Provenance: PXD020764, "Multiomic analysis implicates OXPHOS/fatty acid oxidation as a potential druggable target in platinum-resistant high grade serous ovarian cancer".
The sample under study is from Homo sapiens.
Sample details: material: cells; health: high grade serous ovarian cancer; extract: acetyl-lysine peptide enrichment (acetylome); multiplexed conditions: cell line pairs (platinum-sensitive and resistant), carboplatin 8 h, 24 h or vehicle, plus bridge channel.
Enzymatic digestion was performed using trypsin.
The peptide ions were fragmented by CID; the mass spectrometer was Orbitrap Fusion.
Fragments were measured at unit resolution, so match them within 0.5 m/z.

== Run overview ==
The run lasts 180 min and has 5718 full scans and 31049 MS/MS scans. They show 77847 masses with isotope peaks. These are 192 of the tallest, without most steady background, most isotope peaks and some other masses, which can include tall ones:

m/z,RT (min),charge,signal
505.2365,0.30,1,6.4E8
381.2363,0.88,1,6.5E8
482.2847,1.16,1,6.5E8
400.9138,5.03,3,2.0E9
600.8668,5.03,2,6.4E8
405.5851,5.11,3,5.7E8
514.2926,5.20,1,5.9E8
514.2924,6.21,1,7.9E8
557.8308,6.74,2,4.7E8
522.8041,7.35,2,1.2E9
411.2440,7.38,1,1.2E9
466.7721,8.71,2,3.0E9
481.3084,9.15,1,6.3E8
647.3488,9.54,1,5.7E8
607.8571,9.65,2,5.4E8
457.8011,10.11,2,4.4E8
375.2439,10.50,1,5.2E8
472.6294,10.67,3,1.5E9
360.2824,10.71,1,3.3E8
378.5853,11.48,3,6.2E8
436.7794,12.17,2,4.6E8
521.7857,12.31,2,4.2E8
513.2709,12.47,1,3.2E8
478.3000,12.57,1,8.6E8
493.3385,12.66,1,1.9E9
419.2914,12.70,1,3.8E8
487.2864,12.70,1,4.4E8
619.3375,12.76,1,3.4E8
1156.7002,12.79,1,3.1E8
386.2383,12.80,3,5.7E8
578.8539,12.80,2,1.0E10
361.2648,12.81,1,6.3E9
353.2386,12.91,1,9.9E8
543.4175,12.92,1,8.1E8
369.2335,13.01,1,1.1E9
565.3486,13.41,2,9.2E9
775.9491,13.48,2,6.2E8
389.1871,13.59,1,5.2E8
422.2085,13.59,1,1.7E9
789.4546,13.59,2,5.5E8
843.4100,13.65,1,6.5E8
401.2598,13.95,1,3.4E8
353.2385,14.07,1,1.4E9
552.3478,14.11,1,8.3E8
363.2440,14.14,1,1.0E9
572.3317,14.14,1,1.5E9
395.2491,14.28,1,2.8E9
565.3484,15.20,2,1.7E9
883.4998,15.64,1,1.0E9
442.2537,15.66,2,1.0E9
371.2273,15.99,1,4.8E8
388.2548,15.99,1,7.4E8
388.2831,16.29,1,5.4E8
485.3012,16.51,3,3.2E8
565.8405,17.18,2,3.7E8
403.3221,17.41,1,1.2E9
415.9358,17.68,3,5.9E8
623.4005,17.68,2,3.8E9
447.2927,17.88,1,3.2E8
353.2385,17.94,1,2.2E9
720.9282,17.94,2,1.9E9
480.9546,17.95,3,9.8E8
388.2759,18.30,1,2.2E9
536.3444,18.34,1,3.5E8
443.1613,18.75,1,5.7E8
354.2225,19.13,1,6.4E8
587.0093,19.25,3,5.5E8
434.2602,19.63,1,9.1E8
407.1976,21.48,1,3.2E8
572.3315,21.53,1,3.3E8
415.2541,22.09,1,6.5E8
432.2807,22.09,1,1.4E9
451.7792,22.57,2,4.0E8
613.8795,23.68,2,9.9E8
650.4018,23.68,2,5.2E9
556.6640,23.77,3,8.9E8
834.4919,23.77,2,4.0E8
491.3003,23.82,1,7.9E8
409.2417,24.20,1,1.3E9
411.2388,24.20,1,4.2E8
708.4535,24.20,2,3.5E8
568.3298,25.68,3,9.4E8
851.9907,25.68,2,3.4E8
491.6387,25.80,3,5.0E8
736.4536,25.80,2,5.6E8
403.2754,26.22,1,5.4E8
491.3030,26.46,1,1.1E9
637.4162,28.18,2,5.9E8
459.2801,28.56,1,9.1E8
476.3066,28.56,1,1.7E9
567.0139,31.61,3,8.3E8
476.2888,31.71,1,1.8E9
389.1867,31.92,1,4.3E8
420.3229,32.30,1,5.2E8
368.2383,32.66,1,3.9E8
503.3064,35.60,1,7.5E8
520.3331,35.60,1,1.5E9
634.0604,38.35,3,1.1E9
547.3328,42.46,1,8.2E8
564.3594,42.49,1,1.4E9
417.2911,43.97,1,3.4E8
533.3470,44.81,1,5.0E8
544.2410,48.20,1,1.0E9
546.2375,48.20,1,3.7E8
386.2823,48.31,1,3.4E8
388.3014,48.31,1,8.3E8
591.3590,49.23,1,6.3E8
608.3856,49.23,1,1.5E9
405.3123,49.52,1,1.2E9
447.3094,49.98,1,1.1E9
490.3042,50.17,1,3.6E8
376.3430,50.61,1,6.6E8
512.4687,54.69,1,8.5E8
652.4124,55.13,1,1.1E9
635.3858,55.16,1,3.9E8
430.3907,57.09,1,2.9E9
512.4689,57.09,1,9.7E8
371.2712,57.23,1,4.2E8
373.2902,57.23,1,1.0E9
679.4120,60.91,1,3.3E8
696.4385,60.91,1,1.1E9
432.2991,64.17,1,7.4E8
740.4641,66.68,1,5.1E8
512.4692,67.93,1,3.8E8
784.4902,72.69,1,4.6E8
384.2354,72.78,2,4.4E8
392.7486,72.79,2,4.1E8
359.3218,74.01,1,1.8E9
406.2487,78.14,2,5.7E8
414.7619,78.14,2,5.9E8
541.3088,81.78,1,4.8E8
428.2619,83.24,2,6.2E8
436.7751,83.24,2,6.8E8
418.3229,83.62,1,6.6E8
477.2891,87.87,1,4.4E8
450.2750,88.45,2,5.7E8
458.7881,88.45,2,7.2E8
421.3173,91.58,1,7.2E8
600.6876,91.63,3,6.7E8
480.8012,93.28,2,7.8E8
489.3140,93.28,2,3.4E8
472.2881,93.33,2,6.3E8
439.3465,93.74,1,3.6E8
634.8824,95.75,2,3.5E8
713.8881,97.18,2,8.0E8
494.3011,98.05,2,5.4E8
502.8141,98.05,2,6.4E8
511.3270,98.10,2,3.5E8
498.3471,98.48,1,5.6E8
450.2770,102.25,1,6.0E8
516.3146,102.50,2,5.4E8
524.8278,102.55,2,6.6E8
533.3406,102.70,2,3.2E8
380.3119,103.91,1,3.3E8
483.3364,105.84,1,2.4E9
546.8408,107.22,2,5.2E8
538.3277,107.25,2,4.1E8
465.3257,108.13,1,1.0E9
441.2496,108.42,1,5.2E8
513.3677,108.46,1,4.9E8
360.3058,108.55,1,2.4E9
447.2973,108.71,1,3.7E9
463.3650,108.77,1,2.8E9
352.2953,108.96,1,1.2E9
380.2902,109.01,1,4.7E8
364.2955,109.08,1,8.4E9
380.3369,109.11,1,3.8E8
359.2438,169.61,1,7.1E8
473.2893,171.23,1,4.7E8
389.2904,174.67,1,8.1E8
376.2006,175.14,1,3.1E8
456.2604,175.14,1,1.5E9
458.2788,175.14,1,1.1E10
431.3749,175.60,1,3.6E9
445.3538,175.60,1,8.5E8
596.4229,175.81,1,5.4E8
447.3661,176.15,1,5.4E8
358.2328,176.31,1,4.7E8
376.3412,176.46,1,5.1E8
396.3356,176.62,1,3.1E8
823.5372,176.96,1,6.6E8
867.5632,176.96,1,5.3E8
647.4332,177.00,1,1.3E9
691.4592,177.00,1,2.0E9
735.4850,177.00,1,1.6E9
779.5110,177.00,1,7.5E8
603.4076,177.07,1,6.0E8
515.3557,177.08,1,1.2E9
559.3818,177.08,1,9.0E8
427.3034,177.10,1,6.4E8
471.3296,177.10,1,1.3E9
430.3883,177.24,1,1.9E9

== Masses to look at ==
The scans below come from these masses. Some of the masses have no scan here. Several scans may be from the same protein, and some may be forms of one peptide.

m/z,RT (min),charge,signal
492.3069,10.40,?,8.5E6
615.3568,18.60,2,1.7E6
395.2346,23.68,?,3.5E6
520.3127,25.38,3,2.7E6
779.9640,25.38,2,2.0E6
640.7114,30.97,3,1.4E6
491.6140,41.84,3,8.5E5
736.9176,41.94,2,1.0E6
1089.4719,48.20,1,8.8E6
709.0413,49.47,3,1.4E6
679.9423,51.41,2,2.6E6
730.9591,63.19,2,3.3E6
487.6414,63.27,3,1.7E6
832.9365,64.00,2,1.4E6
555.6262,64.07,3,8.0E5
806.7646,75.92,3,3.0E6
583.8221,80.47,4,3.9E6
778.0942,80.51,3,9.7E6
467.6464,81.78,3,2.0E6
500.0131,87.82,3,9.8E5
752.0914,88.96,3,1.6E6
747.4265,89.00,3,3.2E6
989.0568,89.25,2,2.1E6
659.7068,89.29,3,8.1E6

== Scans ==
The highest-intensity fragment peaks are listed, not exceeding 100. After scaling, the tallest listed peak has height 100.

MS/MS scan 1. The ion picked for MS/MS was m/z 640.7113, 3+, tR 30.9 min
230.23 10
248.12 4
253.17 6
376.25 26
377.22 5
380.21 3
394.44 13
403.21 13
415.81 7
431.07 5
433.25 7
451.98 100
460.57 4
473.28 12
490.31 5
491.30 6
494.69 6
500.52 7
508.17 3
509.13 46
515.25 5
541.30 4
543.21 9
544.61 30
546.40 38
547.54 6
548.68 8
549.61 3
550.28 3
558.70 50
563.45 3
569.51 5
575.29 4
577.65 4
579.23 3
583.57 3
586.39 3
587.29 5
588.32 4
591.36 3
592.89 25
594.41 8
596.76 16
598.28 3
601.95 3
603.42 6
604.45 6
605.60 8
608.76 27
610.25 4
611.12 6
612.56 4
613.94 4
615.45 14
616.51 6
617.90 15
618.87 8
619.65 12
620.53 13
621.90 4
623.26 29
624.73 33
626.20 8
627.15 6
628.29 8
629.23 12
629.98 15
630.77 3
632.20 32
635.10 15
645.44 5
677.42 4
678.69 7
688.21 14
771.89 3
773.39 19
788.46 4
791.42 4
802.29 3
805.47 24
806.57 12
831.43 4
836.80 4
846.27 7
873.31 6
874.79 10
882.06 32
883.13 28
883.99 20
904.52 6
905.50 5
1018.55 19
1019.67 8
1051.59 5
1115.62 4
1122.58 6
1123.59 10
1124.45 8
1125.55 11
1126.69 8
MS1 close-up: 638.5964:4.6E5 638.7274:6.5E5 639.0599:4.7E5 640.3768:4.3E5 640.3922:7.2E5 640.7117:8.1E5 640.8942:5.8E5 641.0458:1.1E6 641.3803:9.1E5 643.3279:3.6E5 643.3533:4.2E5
Fragment assignments: 376.25 is y1, 546.40 is y2, 645.44 is y3, 805.47 is y4, 403.21 is y4^2+, 904.52 is y5, 1018.55 is y6, 632.20 is y8^2+, 587.29 is b1, 394.44 is b3^2+, 451.98 is b4^2+, 509.13 is b5^2+, 558.70 is b6^2+, 688.21 is b8^2+, 773.39 is b9^2+, 629.23 is b7-18^2+, 377.22 is y1 M+1, 547.54 is y2 M+1, 806.57 is y4 M+1, 1019.67 is y6 M+1
Matches:
#1 (+229.16)-K(+229.16)AEDNVC(+57.02)VK(+42.01)K(+229.16) (almost certain, 99%)

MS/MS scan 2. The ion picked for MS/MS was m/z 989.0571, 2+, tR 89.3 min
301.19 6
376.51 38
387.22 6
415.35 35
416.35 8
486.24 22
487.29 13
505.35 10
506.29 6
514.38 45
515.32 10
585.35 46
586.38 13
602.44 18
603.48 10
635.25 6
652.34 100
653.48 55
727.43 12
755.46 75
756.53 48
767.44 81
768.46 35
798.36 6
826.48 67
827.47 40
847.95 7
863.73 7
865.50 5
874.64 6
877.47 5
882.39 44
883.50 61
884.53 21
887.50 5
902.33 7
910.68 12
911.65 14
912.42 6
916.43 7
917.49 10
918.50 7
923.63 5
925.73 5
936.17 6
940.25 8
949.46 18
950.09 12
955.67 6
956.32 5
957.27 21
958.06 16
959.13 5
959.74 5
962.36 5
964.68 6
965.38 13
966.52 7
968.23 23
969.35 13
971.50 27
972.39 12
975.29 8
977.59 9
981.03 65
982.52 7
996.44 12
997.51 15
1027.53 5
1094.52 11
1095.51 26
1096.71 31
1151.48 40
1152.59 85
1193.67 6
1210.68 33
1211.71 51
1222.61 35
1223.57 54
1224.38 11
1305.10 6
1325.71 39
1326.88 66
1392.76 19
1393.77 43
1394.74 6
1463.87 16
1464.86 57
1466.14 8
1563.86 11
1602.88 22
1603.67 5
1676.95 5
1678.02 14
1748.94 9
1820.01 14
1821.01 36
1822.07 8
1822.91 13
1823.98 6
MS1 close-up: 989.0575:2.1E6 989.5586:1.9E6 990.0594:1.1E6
Fragment assignments: 505.35 is y2, 652.34 is y3, 767.44 is y4, 882.39 is y5, 1094.52 is y7, 1151.48 is y8, 1222.61 is y9, 1392.76 is y10, 1463.87 is y11, 1676.95 is y13, 301.19 is b1, 415.35 is b2, 514.38 is b3, 585.35 is b4, 755.46 is b5, 826.48 is b6, 883.50 is b7, 1095.51 is b9, 1210.68 is b10, 1325.71 is b11, 635.25 is y3-17, 1193.67 is b10-17, 387.22 is a2, 486.24 is a3, 727.43 is a5, 798.36 is a6, 981.03 is precursor-17^2+, 416.35 is b2 M+1, 515.32 is b3 M+1, 586.38 is b4 M+1, 653.48 is y3 M+1, 768.46 is y4 M+1, 827.47 is b6 M+1, 884.53 is b7 M+1
Matches:
#1 (+229.16)-ANVAK(+42.01)AGLVDDFEK(+229.16) (almost certain, 99%)

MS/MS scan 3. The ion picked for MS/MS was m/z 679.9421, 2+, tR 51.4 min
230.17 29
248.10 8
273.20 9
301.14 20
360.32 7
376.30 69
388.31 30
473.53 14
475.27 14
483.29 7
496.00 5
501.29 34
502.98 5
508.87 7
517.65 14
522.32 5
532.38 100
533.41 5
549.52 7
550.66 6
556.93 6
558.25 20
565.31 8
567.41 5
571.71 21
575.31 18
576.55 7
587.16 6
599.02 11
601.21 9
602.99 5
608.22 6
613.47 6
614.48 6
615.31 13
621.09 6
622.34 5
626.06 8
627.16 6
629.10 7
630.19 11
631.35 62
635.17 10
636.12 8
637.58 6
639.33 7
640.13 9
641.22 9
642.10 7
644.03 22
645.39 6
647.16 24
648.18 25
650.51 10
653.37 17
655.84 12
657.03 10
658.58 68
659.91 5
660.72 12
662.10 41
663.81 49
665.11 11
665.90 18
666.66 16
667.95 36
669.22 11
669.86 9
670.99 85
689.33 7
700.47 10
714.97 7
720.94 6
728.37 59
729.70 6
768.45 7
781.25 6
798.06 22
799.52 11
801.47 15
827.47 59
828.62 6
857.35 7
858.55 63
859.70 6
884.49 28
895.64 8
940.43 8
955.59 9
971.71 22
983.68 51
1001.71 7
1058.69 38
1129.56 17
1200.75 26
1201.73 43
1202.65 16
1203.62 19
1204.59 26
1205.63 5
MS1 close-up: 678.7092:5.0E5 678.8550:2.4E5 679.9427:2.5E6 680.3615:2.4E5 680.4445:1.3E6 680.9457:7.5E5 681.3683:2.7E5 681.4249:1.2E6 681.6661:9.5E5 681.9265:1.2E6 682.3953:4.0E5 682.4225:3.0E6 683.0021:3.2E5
Fragment assignments: 376.30 is y1, 475.27 is y2, 532.38 is y3, 631.35 is y4, 801.47 is y5, 858.55 is y6, 971.71 is y7, 1058.69 is y8, 301.14 is b1, 388.31 is b2, 501.29 is b3, 558.25 is b4, 728.37 is b5, 827.47 is b6, 884.49 is b7, 983.68 is b8, 483.29 is b3-18, 273.20 is a1, 360.32 is a2, 700.47 is a5, 799.52 is a6, 955.59 is a8, 670.99 is precursor-18^2+, 533.41 is y3 M+1, 828.62 is b6 M+1, 859.70 is y6 M+1
Matches:
#1 (+229.16)-ASLGK(+42.01)VGVK(+229.16) (almost certain, 99%)

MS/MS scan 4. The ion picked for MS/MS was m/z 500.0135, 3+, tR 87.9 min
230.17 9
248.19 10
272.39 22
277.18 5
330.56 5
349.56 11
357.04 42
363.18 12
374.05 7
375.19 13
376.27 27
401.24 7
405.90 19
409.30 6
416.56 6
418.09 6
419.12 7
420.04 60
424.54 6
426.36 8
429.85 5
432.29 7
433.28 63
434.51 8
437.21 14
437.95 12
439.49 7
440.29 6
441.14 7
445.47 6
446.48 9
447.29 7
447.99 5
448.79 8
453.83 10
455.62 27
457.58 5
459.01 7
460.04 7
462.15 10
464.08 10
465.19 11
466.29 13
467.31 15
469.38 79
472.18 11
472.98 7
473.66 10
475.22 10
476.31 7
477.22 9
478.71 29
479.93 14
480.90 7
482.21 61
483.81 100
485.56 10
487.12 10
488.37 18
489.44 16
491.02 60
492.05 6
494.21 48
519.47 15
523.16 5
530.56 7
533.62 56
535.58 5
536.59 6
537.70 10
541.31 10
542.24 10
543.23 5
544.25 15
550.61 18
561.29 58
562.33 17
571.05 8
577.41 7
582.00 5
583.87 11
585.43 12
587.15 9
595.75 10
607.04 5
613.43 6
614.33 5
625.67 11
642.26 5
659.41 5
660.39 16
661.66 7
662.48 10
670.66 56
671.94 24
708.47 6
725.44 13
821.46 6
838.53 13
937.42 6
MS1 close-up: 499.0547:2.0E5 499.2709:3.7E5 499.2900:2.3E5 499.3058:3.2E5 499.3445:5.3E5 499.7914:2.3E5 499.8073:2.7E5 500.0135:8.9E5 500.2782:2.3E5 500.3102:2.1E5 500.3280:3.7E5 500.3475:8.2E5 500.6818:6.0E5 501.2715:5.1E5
Fragment assignments: 376.27 is y1, 433.28 is y2, 561.29 is y3, 660.39 is y4, 725.44 is b4, 363.18 is b4^2+, 838.53 is b5, 420.04 is b5^2+, 469.38 is b6^2+, 533.62 is b7^2+, 494.21 is precursor-18^3+, 562.33 is y3 M+1
Matches:
#1 (+229.16)-RLLLLVQGK(+229.16) (highly likely, 95%)

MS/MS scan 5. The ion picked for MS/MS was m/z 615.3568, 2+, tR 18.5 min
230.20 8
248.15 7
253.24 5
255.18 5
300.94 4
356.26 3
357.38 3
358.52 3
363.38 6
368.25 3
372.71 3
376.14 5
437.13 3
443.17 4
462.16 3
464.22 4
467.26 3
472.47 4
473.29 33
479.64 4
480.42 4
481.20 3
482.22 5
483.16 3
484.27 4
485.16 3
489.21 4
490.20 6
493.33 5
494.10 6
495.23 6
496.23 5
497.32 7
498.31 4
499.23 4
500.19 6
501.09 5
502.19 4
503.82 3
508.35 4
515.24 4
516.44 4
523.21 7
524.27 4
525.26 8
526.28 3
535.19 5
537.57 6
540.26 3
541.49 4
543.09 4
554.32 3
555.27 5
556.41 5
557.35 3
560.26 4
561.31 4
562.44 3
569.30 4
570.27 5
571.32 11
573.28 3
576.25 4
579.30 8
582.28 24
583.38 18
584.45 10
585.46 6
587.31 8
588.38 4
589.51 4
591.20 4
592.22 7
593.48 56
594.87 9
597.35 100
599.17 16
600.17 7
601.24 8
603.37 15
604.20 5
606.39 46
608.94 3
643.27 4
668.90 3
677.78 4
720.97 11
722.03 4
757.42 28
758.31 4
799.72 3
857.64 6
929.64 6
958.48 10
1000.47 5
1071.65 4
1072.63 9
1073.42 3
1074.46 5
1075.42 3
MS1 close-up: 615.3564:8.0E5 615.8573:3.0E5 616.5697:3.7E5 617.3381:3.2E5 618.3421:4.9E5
Fragment assignments: 587.31 is y5, 757.42 is y6, 473.29 is b3, 643.27 is b4, 958.48 is b7, 569.30 is y5-18, 606.39 is precursor-18^2+, 758.31 is y6 M+1
Matches:
#1 (+229.16)-AGDK(+42.01)TLTPR (almost certain, 99%)

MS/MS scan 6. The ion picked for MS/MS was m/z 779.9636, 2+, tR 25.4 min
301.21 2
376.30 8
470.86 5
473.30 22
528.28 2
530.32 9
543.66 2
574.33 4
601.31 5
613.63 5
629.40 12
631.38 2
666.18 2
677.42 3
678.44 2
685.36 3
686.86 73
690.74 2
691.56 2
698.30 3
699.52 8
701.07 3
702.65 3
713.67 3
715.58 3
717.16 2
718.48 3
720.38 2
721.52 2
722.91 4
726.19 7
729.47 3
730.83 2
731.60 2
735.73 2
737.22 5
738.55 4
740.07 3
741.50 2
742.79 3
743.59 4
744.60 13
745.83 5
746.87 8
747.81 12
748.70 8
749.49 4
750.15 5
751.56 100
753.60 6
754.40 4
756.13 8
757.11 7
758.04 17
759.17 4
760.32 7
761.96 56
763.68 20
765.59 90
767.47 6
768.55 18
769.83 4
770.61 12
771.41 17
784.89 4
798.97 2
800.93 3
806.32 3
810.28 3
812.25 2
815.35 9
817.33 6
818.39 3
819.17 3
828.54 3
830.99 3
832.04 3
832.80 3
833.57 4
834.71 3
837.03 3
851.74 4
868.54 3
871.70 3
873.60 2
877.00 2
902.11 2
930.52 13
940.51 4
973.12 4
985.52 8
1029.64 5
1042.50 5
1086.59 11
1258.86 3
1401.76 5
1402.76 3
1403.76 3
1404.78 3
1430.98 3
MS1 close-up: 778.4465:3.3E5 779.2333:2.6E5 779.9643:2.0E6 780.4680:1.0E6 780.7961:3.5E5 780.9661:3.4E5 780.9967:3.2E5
Fragment assignments: 376.30 is y1, 473.30 is y2, 574.33 is y3, 744.60 is y4, 873.60 is y5, 930.52 is y6, 1029.64 is y7, 301.21 is b1, 530.32 is b3, 629.40 is b4, 815.35 is b6, 985.52 is b7, 1086.59 is b8, 601.31 is a4
Matches:
#1 (+229.16)-ATQVGEK(+42.01)TPK(+229.16) (almost certain, 99%)

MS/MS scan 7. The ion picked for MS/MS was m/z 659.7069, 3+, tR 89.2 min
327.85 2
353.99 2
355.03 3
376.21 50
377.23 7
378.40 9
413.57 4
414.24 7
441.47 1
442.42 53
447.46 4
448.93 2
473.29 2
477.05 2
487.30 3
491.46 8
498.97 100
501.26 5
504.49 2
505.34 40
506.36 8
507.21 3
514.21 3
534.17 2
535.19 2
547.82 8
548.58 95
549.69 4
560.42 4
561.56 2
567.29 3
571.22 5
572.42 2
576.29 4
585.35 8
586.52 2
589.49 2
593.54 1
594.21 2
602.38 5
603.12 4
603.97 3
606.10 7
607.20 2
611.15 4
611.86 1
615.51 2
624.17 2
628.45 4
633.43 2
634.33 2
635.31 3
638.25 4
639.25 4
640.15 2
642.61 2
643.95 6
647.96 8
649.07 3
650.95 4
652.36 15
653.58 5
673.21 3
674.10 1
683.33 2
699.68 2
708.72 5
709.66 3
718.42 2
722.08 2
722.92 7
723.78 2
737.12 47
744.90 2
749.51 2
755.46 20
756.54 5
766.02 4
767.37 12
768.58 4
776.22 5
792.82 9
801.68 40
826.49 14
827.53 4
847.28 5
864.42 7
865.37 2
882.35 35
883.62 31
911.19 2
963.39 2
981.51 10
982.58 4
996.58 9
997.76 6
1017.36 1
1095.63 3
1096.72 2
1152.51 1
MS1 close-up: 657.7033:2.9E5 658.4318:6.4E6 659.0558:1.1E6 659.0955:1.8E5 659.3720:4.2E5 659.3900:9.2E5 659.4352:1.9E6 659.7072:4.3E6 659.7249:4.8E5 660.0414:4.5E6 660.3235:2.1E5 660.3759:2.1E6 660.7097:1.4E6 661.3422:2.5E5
The same neutral mass as scan 2, in a different charge state and at about the same time. Shared peaks include scan 2's b5, b6, b7, b9, y2, y3, y4 and y5.
Fragment assignments: 376.21 is y1, 505.34 is y2, 652.36 is y3, 767.37 is y4, 882.35 is y5, 981.51 is y6, 491.46 is y6^2+, 547.82 is y7^2+, 576.29 is y8^2+, 514.21 is b3, 585.35 is b4, 755.46 is b5, 378.40 is b5^2+, 826.49 is b6, 883.62 is b7, 442.42 is b7^2+, 996.58 is b8, 498.97 is b8^2+, 1095.63 is b9, 548.58 is b9^2+, 737.12 is b12^2+, 801.68 is b13^2+, 487.30 is y2-18, 634.33 is y3-18, 635.31 is y3-17, 864.42 is y5-18, 792.82 is b13-18^2+ or b13-17^2+, 377.23 is y1 M+1, 506.36 is y2 M+1, 586.52 is b4 M+1, 756.54 is b5 M+1, 827.53 is b6 M+1, 982.58 is y6 M+1, 997.76 is b8 M+1, 1096.72 is b9 M+1
Matches:
#1 (+229.16)-ANVAK(+42.01)AGLVDDFEK(+229.16) (almost certain, 99%)

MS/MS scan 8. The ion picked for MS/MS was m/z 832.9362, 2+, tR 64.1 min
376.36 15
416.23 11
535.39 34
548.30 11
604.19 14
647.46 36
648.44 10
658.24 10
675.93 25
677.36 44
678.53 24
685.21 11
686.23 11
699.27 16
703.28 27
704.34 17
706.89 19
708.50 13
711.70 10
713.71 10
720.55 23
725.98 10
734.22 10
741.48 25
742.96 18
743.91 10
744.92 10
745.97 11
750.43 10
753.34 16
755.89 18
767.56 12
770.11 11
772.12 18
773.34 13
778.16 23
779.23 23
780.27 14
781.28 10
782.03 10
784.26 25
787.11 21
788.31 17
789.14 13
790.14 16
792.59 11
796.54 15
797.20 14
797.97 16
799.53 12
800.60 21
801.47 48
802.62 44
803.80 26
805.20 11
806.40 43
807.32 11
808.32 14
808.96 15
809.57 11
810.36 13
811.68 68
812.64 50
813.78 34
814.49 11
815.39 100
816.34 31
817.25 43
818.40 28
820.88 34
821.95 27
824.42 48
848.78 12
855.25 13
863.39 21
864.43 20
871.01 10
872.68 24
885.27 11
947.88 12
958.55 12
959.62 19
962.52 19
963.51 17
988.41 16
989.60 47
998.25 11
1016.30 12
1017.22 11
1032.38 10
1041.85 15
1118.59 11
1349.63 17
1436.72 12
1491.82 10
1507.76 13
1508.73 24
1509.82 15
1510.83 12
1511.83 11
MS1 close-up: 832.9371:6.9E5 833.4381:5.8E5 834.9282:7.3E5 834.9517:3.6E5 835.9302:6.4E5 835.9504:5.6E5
Fragment assignments: 416.23 is y3, 703.28 is y6, 988.41 is y8, 548.30 is b3, 677.36 is b4, 863.39 is b5, 962.52 is b6, 824.42 is precursor-18^2+, 678.53 is b4 M+1
Matches:
#1 (+229.16)-SC(+57.02)AEWVSLSK(+42.01)AR (highly likely, 90%)

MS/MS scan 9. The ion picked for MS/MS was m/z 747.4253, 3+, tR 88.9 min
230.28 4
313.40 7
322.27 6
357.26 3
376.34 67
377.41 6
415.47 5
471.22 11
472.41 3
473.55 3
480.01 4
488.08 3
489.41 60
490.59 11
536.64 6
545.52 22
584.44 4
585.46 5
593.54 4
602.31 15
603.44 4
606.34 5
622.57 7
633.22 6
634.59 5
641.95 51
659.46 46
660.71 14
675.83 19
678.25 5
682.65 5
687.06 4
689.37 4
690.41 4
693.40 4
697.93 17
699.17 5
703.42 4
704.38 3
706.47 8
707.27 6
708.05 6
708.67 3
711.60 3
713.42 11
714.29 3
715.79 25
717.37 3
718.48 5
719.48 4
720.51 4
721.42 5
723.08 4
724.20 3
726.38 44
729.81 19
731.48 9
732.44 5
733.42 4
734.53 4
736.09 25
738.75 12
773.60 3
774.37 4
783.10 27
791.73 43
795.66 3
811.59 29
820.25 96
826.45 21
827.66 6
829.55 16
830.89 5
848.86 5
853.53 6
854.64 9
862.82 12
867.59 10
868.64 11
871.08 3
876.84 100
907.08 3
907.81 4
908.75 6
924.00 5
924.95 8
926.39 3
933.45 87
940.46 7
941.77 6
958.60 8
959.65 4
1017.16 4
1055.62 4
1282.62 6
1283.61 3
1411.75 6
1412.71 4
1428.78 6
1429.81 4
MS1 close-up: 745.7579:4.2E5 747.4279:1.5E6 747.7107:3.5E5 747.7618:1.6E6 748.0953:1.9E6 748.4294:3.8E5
Fragment assignments: 376.34 is y1, 489.41 is y2, 602.31 is y3, 659.46 is y4, 829.55 is y5, 958.60 is y6, 593.54 is y8^2+, 545.52 is b3, 713.42 is b5, 826.45 is b6, 1055.62 is b8, 1282.62 is b10, 641.95 is b10^2+, 1411.75 is b11, 791.73 is b12^2+, 820.25 is b13^2+, 876.84 is b14^2+, 933.45 is b15^2+, 867.59 is b14-18^2+, 811.59 is y5-18 or b13-17^2+, 377.41 is y1 M+1, 490.59 is y2 M+1, 603.44 is y3 M+1, 714.29 is b5 M+1, 959.65 is y6 M+1, 1283.61 is b10 M+1, 1412.71 is b11 M+1
Matches:
#1 (+229.16)-NSNPALNDNLEK(+42.01)GLLK(+229.16) (almost certain, 99%)

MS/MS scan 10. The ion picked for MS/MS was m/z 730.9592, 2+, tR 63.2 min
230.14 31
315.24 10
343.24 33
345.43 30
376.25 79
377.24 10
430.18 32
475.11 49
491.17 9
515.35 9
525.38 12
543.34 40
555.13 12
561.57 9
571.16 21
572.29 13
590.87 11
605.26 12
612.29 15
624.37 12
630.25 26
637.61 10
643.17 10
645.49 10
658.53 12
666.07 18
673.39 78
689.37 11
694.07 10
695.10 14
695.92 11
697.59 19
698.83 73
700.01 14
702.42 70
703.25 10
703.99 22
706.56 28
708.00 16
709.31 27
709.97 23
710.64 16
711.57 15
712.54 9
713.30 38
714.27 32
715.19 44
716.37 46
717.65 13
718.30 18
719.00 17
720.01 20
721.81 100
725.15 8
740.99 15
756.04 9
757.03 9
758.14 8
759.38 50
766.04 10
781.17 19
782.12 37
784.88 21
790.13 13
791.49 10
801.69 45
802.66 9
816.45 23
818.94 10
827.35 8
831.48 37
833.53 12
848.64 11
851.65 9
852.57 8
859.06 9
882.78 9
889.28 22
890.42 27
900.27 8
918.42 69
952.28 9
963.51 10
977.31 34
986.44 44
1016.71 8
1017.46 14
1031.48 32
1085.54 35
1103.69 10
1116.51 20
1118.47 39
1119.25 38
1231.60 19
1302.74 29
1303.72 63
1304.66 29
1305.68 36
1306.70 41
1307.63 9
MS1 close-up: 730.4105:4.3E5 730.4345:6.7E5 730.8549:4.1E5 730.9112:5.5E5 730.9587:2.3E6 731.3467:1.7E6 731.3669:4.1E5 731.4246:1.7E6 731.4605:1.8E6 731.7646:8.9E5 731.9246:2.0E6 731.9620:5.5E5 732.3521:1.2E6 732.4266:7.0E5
Fragment assignments: 376.25 is y1, 645.49 is y3, 702.42 is y4, 831.48 is y5, 918.42 is y6, 1031.48 is y7, 1118.47 is y8, 343.24 is b1, 430.18 is b2, 543.34 is b3, 630.25 is b4, 759.38 is b5, 816.45 is b6, 986.44 is b7, 1085.54 is b8, 612.29 is b4-18, 315.24 is a1, 515.35 is a3, 721.81 is precursor-18^2+, 377.24 is y1 M+1, 703.25 is y4 M+1
Matches:
#1 (+229.16)-LSLSEGK(+42.01)VK(+229.16) (almost certain, 99%)

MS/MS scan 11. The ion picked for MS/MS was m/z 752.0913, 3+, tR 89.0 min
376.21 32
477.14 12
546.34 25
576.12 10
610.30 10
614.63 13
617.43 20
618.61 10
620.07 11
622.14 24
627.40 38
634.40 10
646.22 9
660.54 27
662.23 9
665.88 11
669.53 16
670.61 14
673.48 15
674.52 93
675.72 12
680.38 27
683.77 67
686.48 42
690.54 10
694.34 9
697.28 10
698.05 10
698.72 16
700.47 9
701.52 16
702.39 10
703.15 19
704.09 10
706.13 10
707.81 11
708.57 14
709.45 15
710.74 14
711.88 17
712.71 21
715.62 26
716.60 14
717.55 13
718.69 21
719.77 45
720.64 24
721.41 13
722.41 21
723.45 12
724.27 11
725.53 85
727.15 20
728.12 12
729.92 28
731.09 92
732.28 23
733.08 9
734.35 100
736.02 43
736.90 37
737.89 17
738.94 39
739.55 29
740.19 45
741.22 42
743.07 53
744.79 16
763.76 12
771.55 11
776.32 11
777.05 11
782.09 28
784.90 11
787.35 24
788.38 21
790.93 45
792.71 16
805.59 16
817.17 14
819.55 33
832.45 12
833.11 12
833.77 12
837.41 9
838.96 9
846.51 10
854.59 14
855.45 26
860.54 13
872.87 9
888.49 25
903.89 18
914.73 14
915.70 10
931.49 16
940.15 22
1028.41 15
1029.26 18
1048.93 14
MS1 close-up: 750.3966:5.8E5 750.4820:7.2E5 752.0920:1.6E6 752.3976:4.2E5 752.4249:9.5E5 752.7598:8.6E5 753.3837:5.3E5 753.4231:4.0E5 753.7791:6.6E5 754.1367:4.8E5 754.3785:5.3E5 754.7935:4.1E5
Fragment assignments: 376.21 is y1, 546.34 is y2, 617.43 is y3, 674.52 is y4, 787.35 is y5, 888.49 is y6, 627.40 is b9^2+, 683.77 is b10^2+, 734.35 is b11^2+, 790.93 is b12^2+, 819.55 is b13^2+, 940.15 is b15^2+, 725.53 is b11-18^2+, 618.61 is y3 M+1, 675.72 is y4 M+1
Matches:
#1 (+229.16)-DREGFFTNGLTLGAK(+42.01)K(+229.16) (almost certain, 99%)

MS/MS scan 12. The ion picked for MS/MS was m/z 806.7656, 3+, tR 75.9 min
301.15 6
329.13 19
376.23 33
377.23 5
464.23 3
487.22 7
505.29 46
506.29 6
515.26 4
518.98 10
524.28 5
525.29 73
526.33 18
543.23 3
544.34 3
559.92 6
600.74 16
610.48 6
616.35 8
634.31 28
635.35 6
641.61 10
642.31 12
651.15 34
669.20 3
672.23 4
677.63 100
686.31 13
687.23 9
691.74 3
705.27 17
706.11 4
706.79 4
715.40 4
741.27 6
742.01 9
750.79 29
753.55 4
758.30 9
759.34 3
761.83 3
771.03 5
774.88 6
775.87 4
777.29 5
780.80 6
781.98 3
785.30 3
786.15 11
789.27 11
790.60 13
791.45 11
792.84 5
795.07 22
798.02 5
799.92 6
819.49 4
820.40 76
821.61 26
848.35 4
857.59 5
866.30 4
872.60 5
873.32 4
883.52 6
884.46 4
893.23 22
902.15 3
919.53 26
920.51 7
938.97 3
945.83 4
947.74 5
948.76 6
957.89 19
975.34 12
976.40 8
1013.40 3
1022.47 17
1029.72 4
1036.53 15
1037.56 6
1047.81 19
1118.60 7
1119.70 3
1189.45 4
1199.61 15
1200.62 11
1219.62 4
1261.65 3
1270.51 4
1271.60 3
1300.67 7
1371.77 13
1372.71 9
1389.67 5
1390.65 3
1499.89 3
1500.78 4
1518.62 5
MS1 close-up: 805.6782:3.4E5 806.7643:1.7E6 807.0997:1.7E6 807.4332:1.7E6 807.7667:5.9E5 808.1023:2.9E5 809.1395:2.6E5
Fragment assignments: 376.23 is y1, 505.29 is y2, 634.31 is y3, 705.27 is y4, 820.40 is y5, 919.53 is y6, 524.28 is y7^2+, 1118.60 is y8, 559.92 is y8^2+, 1219.62 is y9, 610.48 is y9^2+, 329.13 is b1, 525.29 is b3, 1036.53 is b7, 518.98 is b7^2+, 1199.61 is b8, 600.74 is b8^2+, 1300.67 is b9, 651.15 is b9^2+, 1371.77 is b10, 686.31 is b10^2+, 1499.89 is b11, 750.79 is b11^2+, 799.92 is b12^2+, 857.59 is b13^2+, 893.23 is b14^2+, 957.89 is b15^2+, 1022.47 is b16^2+, 616.35 is y3-18, 301.15 is a1, 642.31 is b9-17^2+ or b9-18^2+, 377.23 is y1 M+1, 506.29 is y2 M+1, 526.33 is b3 M+1, 635.35 is y3 M+1, 706.11 is y4 M+1, 920.51 is y6 M+1, 1037.56 is b7 M+1, 1119.70 is y8 M+1, 1200.62 is b8 M+1, 1372.71 is b10 M+1
Matches:
#1 (+229.16)-VPVPEDK(+42.01)YTAQVDAEEK(+229.16) (almost certain, 99%)

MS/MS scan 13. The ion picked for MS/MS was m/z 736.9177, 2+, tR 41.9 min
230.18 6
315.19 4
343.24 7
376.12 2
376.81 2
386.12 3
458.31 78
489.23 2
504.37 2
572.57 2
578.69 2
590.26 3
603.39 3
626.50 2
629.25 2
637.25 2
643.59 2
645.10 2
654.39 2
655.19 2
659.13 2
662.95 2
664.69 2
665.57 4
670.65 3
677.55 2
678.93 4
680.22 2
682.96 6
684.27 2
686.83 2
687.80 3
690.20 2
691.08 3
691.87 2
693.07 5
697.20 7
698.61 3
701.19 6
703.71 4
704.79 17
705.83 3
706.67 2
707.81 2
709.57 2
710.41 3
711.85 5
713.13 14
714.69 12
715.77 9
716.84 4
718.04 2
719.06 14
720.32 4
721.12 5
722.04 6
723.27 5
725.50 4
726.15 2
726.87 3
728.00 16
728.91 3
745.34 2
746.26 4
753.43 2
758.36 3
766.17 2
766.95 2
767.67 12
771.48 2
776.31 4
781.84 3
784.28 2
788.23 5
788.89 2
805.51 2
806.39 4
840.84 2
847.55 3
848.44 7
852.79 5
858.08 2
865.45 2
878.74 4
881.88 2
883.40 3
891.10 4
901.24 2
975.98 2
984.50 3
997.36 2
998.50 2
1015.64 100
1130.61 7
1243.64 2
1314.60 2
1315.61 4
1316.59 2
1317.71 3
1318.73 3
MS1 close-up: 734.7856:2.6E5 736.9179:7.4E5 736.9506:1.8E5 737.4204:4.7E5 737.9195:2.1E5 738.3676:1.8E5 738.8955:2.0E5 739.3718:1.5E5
Fragment assignments: 590.26 is y5, 847.55 is y8, 1015.64 is y10, 1130.61 is y11, 343.24 is b1, 458.31 is b2, 626.50 is b4, 984.50 is b8, 758.36 is y7-18, 315.19 is a1, 728.00 is precursor-18^2+
Matches:
#1 (+229.16)-LDPAASVTGSK(+42.01)R (almost certain, 99%)

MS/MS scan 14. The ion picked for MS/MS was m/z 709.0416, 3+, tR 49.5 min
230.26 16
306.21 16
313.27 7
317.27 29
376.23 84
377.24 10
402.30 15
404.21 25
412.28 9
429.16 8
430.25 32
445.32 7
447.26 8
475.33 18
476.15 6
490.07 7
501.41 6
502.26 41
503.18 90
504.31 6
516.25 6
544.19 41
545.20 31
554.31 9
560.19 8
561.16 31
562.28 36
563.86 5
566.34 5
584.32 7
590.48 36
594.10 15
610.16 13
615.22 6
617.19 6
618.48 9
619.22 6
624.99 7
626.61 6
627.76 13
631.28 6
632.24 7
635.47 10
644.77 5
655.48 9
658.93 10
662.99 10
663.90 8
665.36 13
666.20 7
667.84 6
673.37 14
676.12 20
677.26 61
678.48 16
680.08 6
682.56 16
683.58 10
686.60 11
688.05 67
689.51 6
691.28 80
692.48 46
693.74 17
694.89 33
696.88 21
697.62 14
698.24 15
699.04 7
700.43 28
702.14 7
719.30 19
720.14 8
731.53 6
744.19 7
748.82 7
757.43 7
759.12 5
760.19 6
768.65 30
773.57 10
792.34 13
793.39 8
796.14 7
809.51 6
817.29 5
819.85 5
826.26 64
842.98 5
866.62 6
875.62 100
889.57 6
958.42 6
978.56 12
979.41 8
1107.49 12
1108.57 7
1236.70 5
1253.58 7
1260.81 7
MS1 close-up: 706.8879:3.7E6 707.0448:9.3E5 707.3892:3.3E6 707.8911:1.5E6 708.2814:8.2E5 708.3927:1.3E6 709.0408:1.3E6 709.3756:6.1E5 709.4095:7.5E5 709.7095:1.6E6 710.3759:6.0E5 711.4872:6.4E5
Fragment assignments: 376.23 is y1, 475.33 is y2, 590.48 is y3, 719.30 is y4, 792.34 is b5, 978.56 is b7, 1107.49 is b8, 554.31 is b8^2+, 1236.70 is b9, 768.65 is b11^2+, 826.26 is b12^2+, 875.62 is b13^2+, 694.89 is b10-18^2+, 665.36 is a4, 610.16 is y8^2+ or b9-18^2+, 377.24 is y1 M+1, 476.15 is y2 M+1, 720.14 is y4 M+1, 793.39 is b5 M+1, 979.41 is b7 M+1, 1108.57 is b8 M+1
Matches:
#1 (+229.16)-YTAQVDAEEK(+42.01)EDVK(+229.16) (almost certain, 99%)

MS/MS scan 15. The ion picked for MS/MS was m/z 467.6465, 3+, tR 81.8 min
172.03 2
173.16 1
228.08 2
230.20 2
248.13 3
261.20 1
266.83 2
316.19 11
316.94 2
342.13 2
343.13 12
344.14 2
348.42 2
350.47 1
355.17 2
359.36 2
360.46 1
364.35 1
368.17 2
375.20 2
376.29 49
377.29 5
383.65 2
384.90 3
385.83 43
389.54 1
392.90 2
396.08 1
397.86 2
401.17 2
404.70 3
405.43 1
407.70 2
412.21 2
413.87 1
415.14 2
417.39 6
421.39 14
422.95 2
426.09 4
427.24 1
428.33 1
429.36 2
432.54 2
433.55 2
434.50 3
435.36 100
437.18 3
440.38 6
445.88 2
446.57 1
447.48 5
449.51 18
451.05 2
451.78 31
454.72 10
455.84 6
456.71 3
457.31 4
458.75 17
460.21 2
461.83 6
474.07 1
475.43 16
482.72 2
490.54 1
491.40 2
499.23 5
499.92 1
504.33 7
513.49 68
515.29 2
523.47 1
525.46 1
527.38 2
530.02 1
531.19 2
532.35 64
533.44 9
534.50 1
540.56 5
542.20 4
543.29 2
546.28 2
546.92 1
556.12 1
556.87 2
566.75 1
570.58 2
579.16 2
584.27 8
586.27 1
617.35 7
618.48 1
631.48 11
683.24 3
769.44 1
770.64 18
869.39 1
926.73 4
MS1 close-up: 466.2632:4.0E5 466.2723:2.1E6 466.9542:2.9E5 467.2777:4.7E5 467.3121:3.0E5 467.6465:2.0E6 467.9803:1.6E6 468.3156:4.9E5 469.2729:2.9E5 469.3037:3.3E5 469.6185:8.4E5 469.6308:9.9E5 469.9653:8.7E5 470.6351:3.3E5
Fragment assignments: 376.29 is y1, 475.43 is y2, 532.35 is y3, 631.48 is y4, 316.19 is y4^2+, 343.13 is b1, 770.64 is b5, 385.83 is b5^2+, 435.36 is b6^2+, 926.73 is b7, 513.49 is b8^2+, 359.36 is y1-17, 457.31 is y2-18, 454.72 is b7-18^2+, 377.29 is y1 M+1, 533.44 is y3 M+1
Matches:
#1 (+229.16)-ISLGK(+42.01)VGVK(+229.16) (almost certain, 99%)

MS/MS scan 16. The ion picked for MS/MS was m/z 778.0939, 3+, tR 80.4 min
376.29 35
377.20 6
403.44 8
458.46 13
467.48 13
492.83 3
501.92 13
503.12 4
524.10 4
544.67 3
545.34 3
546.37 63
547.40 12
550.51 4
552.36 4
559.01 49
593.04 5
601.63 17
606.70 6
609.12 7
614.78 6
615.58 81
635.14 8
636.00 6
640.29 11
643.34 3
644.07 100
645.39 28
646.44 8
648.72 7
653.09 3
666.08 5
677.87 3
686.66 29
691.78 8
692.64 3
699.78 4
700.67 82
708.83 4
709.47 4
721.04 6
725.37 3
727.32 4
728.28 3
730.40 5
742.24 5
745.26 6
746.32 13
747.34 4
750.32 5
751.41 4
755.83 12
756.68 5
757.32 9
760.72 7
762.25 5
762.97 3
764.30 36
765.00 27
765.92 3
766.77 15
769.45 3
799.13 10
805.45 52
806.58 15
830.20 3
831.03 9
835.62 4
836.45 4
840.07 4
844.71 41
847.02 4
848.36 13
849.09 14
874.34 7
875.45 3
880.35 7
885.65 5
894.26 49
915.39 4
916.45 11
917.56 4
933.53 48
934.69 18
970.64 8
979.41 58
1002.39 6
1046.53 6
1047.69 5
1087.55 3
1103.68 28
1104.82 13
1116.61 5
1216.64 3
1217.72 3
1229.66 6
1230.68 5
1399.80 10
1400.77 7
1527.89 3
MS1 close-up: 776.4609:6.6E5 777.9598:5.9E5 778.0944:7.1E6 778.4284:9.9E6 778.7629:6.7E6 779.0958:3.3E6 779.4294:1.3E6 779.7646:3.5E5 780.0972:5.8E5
Fragment assignments: 376.29 is y1, 546.37 is y2, 645.39 is y3, 805.45 is y4, 403.44 is y4^2+, 933.53 is y5, 467.48 is y5^2+, 1046.53 is y6, 1103.68 is y7, 552.36 is y7^2+, 1216.64 is y8, 666.08 is y9^2+, 847.02 is y12^2+, 640.29 is b3, 727.32 is b4, 874.34 is b5, 501.92 is b6^2+, 1116.61 is b7, 559.01 is b7^2+, 1229.66 is b8, 615.58 is b8^2+, 644.07 is b9^2+, 1399.80 is b10, 700.67 is b10^2+, 1527.89 is b11, 764.30 is b11^2+, 844.71 is b12^2+, 894.26 is b13^2+, 979.41 is b14^2+, 916.45 is y5-17, 755.83 is b11-17^2+ or b11-18^2+, 377.20 is y1 M+1, 547.40 is y2 M+1, 646.44 is y3 M+1, 806.58 is y4 M+1, 875.45 is b5 M+1, 917.56 is y5-17 M+1, 934.69 is y5 M+1, 1047.69 is y6 M+1, 1104.82 is y7 M+1, 1217.72 is y8 M+1, 1230.68 is b8 M+1, 1400.77 is b10 M+1
Matches:
#1 (+229.16)-C(+57.02)IHSFQNLGIQC(+57.02)VK(+42.01)K(+229.16) (almost certain, 99%)

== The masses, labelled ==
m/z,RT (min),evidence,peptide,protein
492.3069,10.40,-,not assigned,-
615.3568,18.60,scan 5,(+229.16)-AGDK(+42.01)TLTPR,MKI67
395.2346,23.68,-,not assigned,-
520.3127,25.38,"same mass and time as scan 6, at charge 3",(+229.16)-ATQVGEK(+42.01)TPK(+229.16),VASP
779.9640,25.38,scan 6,(+229.16)-ATQVGEK(+42.01)TPK(+229.16),VASP
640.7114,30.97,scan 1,(+229.16)-K(+229.16)AEDNVC(+57.02)VK(+42.01)K(+229.16),MKI67
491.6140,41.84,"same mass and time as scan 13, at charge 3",(+229.16)-LDPAASVTGSK(+42.01)R,MKI67
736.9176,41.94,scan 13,(+229.16)-LDPAASVTGSK(+42.01)R,MKI67
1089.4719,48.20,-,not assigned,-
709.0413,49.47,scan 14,(+229.16)-YTAQVDAEEK(+42.01)EDVK(+229.16),ATP5PD
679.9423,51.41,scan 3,(+229.16)-ASLGK(+42.01)VGVK(+229.16),MKI67
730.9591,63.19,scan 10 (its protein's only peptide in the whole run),(+229.16)-LSLSEGK(+42.01)VK(+229.16),GLYR1 (rests on one peptide)
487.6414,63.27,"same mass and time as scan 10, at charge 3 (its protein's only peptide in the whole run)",(+229.16)-LSLSEGK(+42.01)VK(+229.16),GLYR1 (rests on one peptide)
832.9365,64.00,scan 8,(+229.16)-SC(+57.02)AEWVSLSK(+42.01)AR,ATP5PD
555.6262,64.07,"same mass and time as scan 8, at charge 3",(+229.16)-SC(+57.02)AEWVSLSK(+42.01)AR,ATP5PD
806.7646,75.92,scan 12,(+229.16)-VPVPEDK(+42.01)YTAQVDAEEK(+229.16),ATP5PD
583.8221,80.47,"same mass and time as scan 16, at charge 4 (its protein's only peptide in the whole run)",(+229.16)-C(+57.02)IHSFQNLGIQC(+57.02)VK(+42.01)K(+229.16),RELA (rests on one peptide)
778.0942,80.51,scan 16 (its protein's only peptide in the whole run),(+229.16)-C(+57.02)IHSFQNLGIQC(+57.02)VK(+42.01)K(+229.16),RELA (rests on one peptide)
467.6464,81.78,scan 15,(+229.16)-ISLGK(+42.01)VGVK(+229.16),MKI67
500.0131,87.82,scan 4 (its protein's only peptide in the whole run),(+229.16)-RLLLLVQGK(+229.16),NOL3 (rests on one peptide)
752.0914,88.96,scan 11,(+229.16)-DREGFFTNGLTLGAK(+42.01)K(+229.16),PFN2 (or a close relative)
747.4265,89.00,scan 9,(+229.16)-NSNPALNDNLEK(+42.01)GLLK(+229.16),CLIC1
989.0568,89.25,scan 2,(+229.16)-ANVAK(+42.01)AGLVDDFEK(+229.16),ATP5PD
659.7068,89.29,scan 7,(+229.16)-ANVAK(+42.01)AGLVDDFEK(+229.16),ATP5PD

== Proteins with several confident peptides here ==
- Scans 1, 3, 5, 13 and 15: 5 peptides of Proliferation marker protein Ki-67 (MKI67, P46013). These scans cover residues 385-393, 1027-1035, 1442-1453, 2001-2009 and 3235-3244 of its 3256 residues.
- Scans 2, 7, 8, 12 and 14: 4 peptides of ATP synthase peripheral stalk subunit d, mitochondrial (ATP5PD, O75947). These scans cover residues 59-72 and 79-111 of its 161 residues.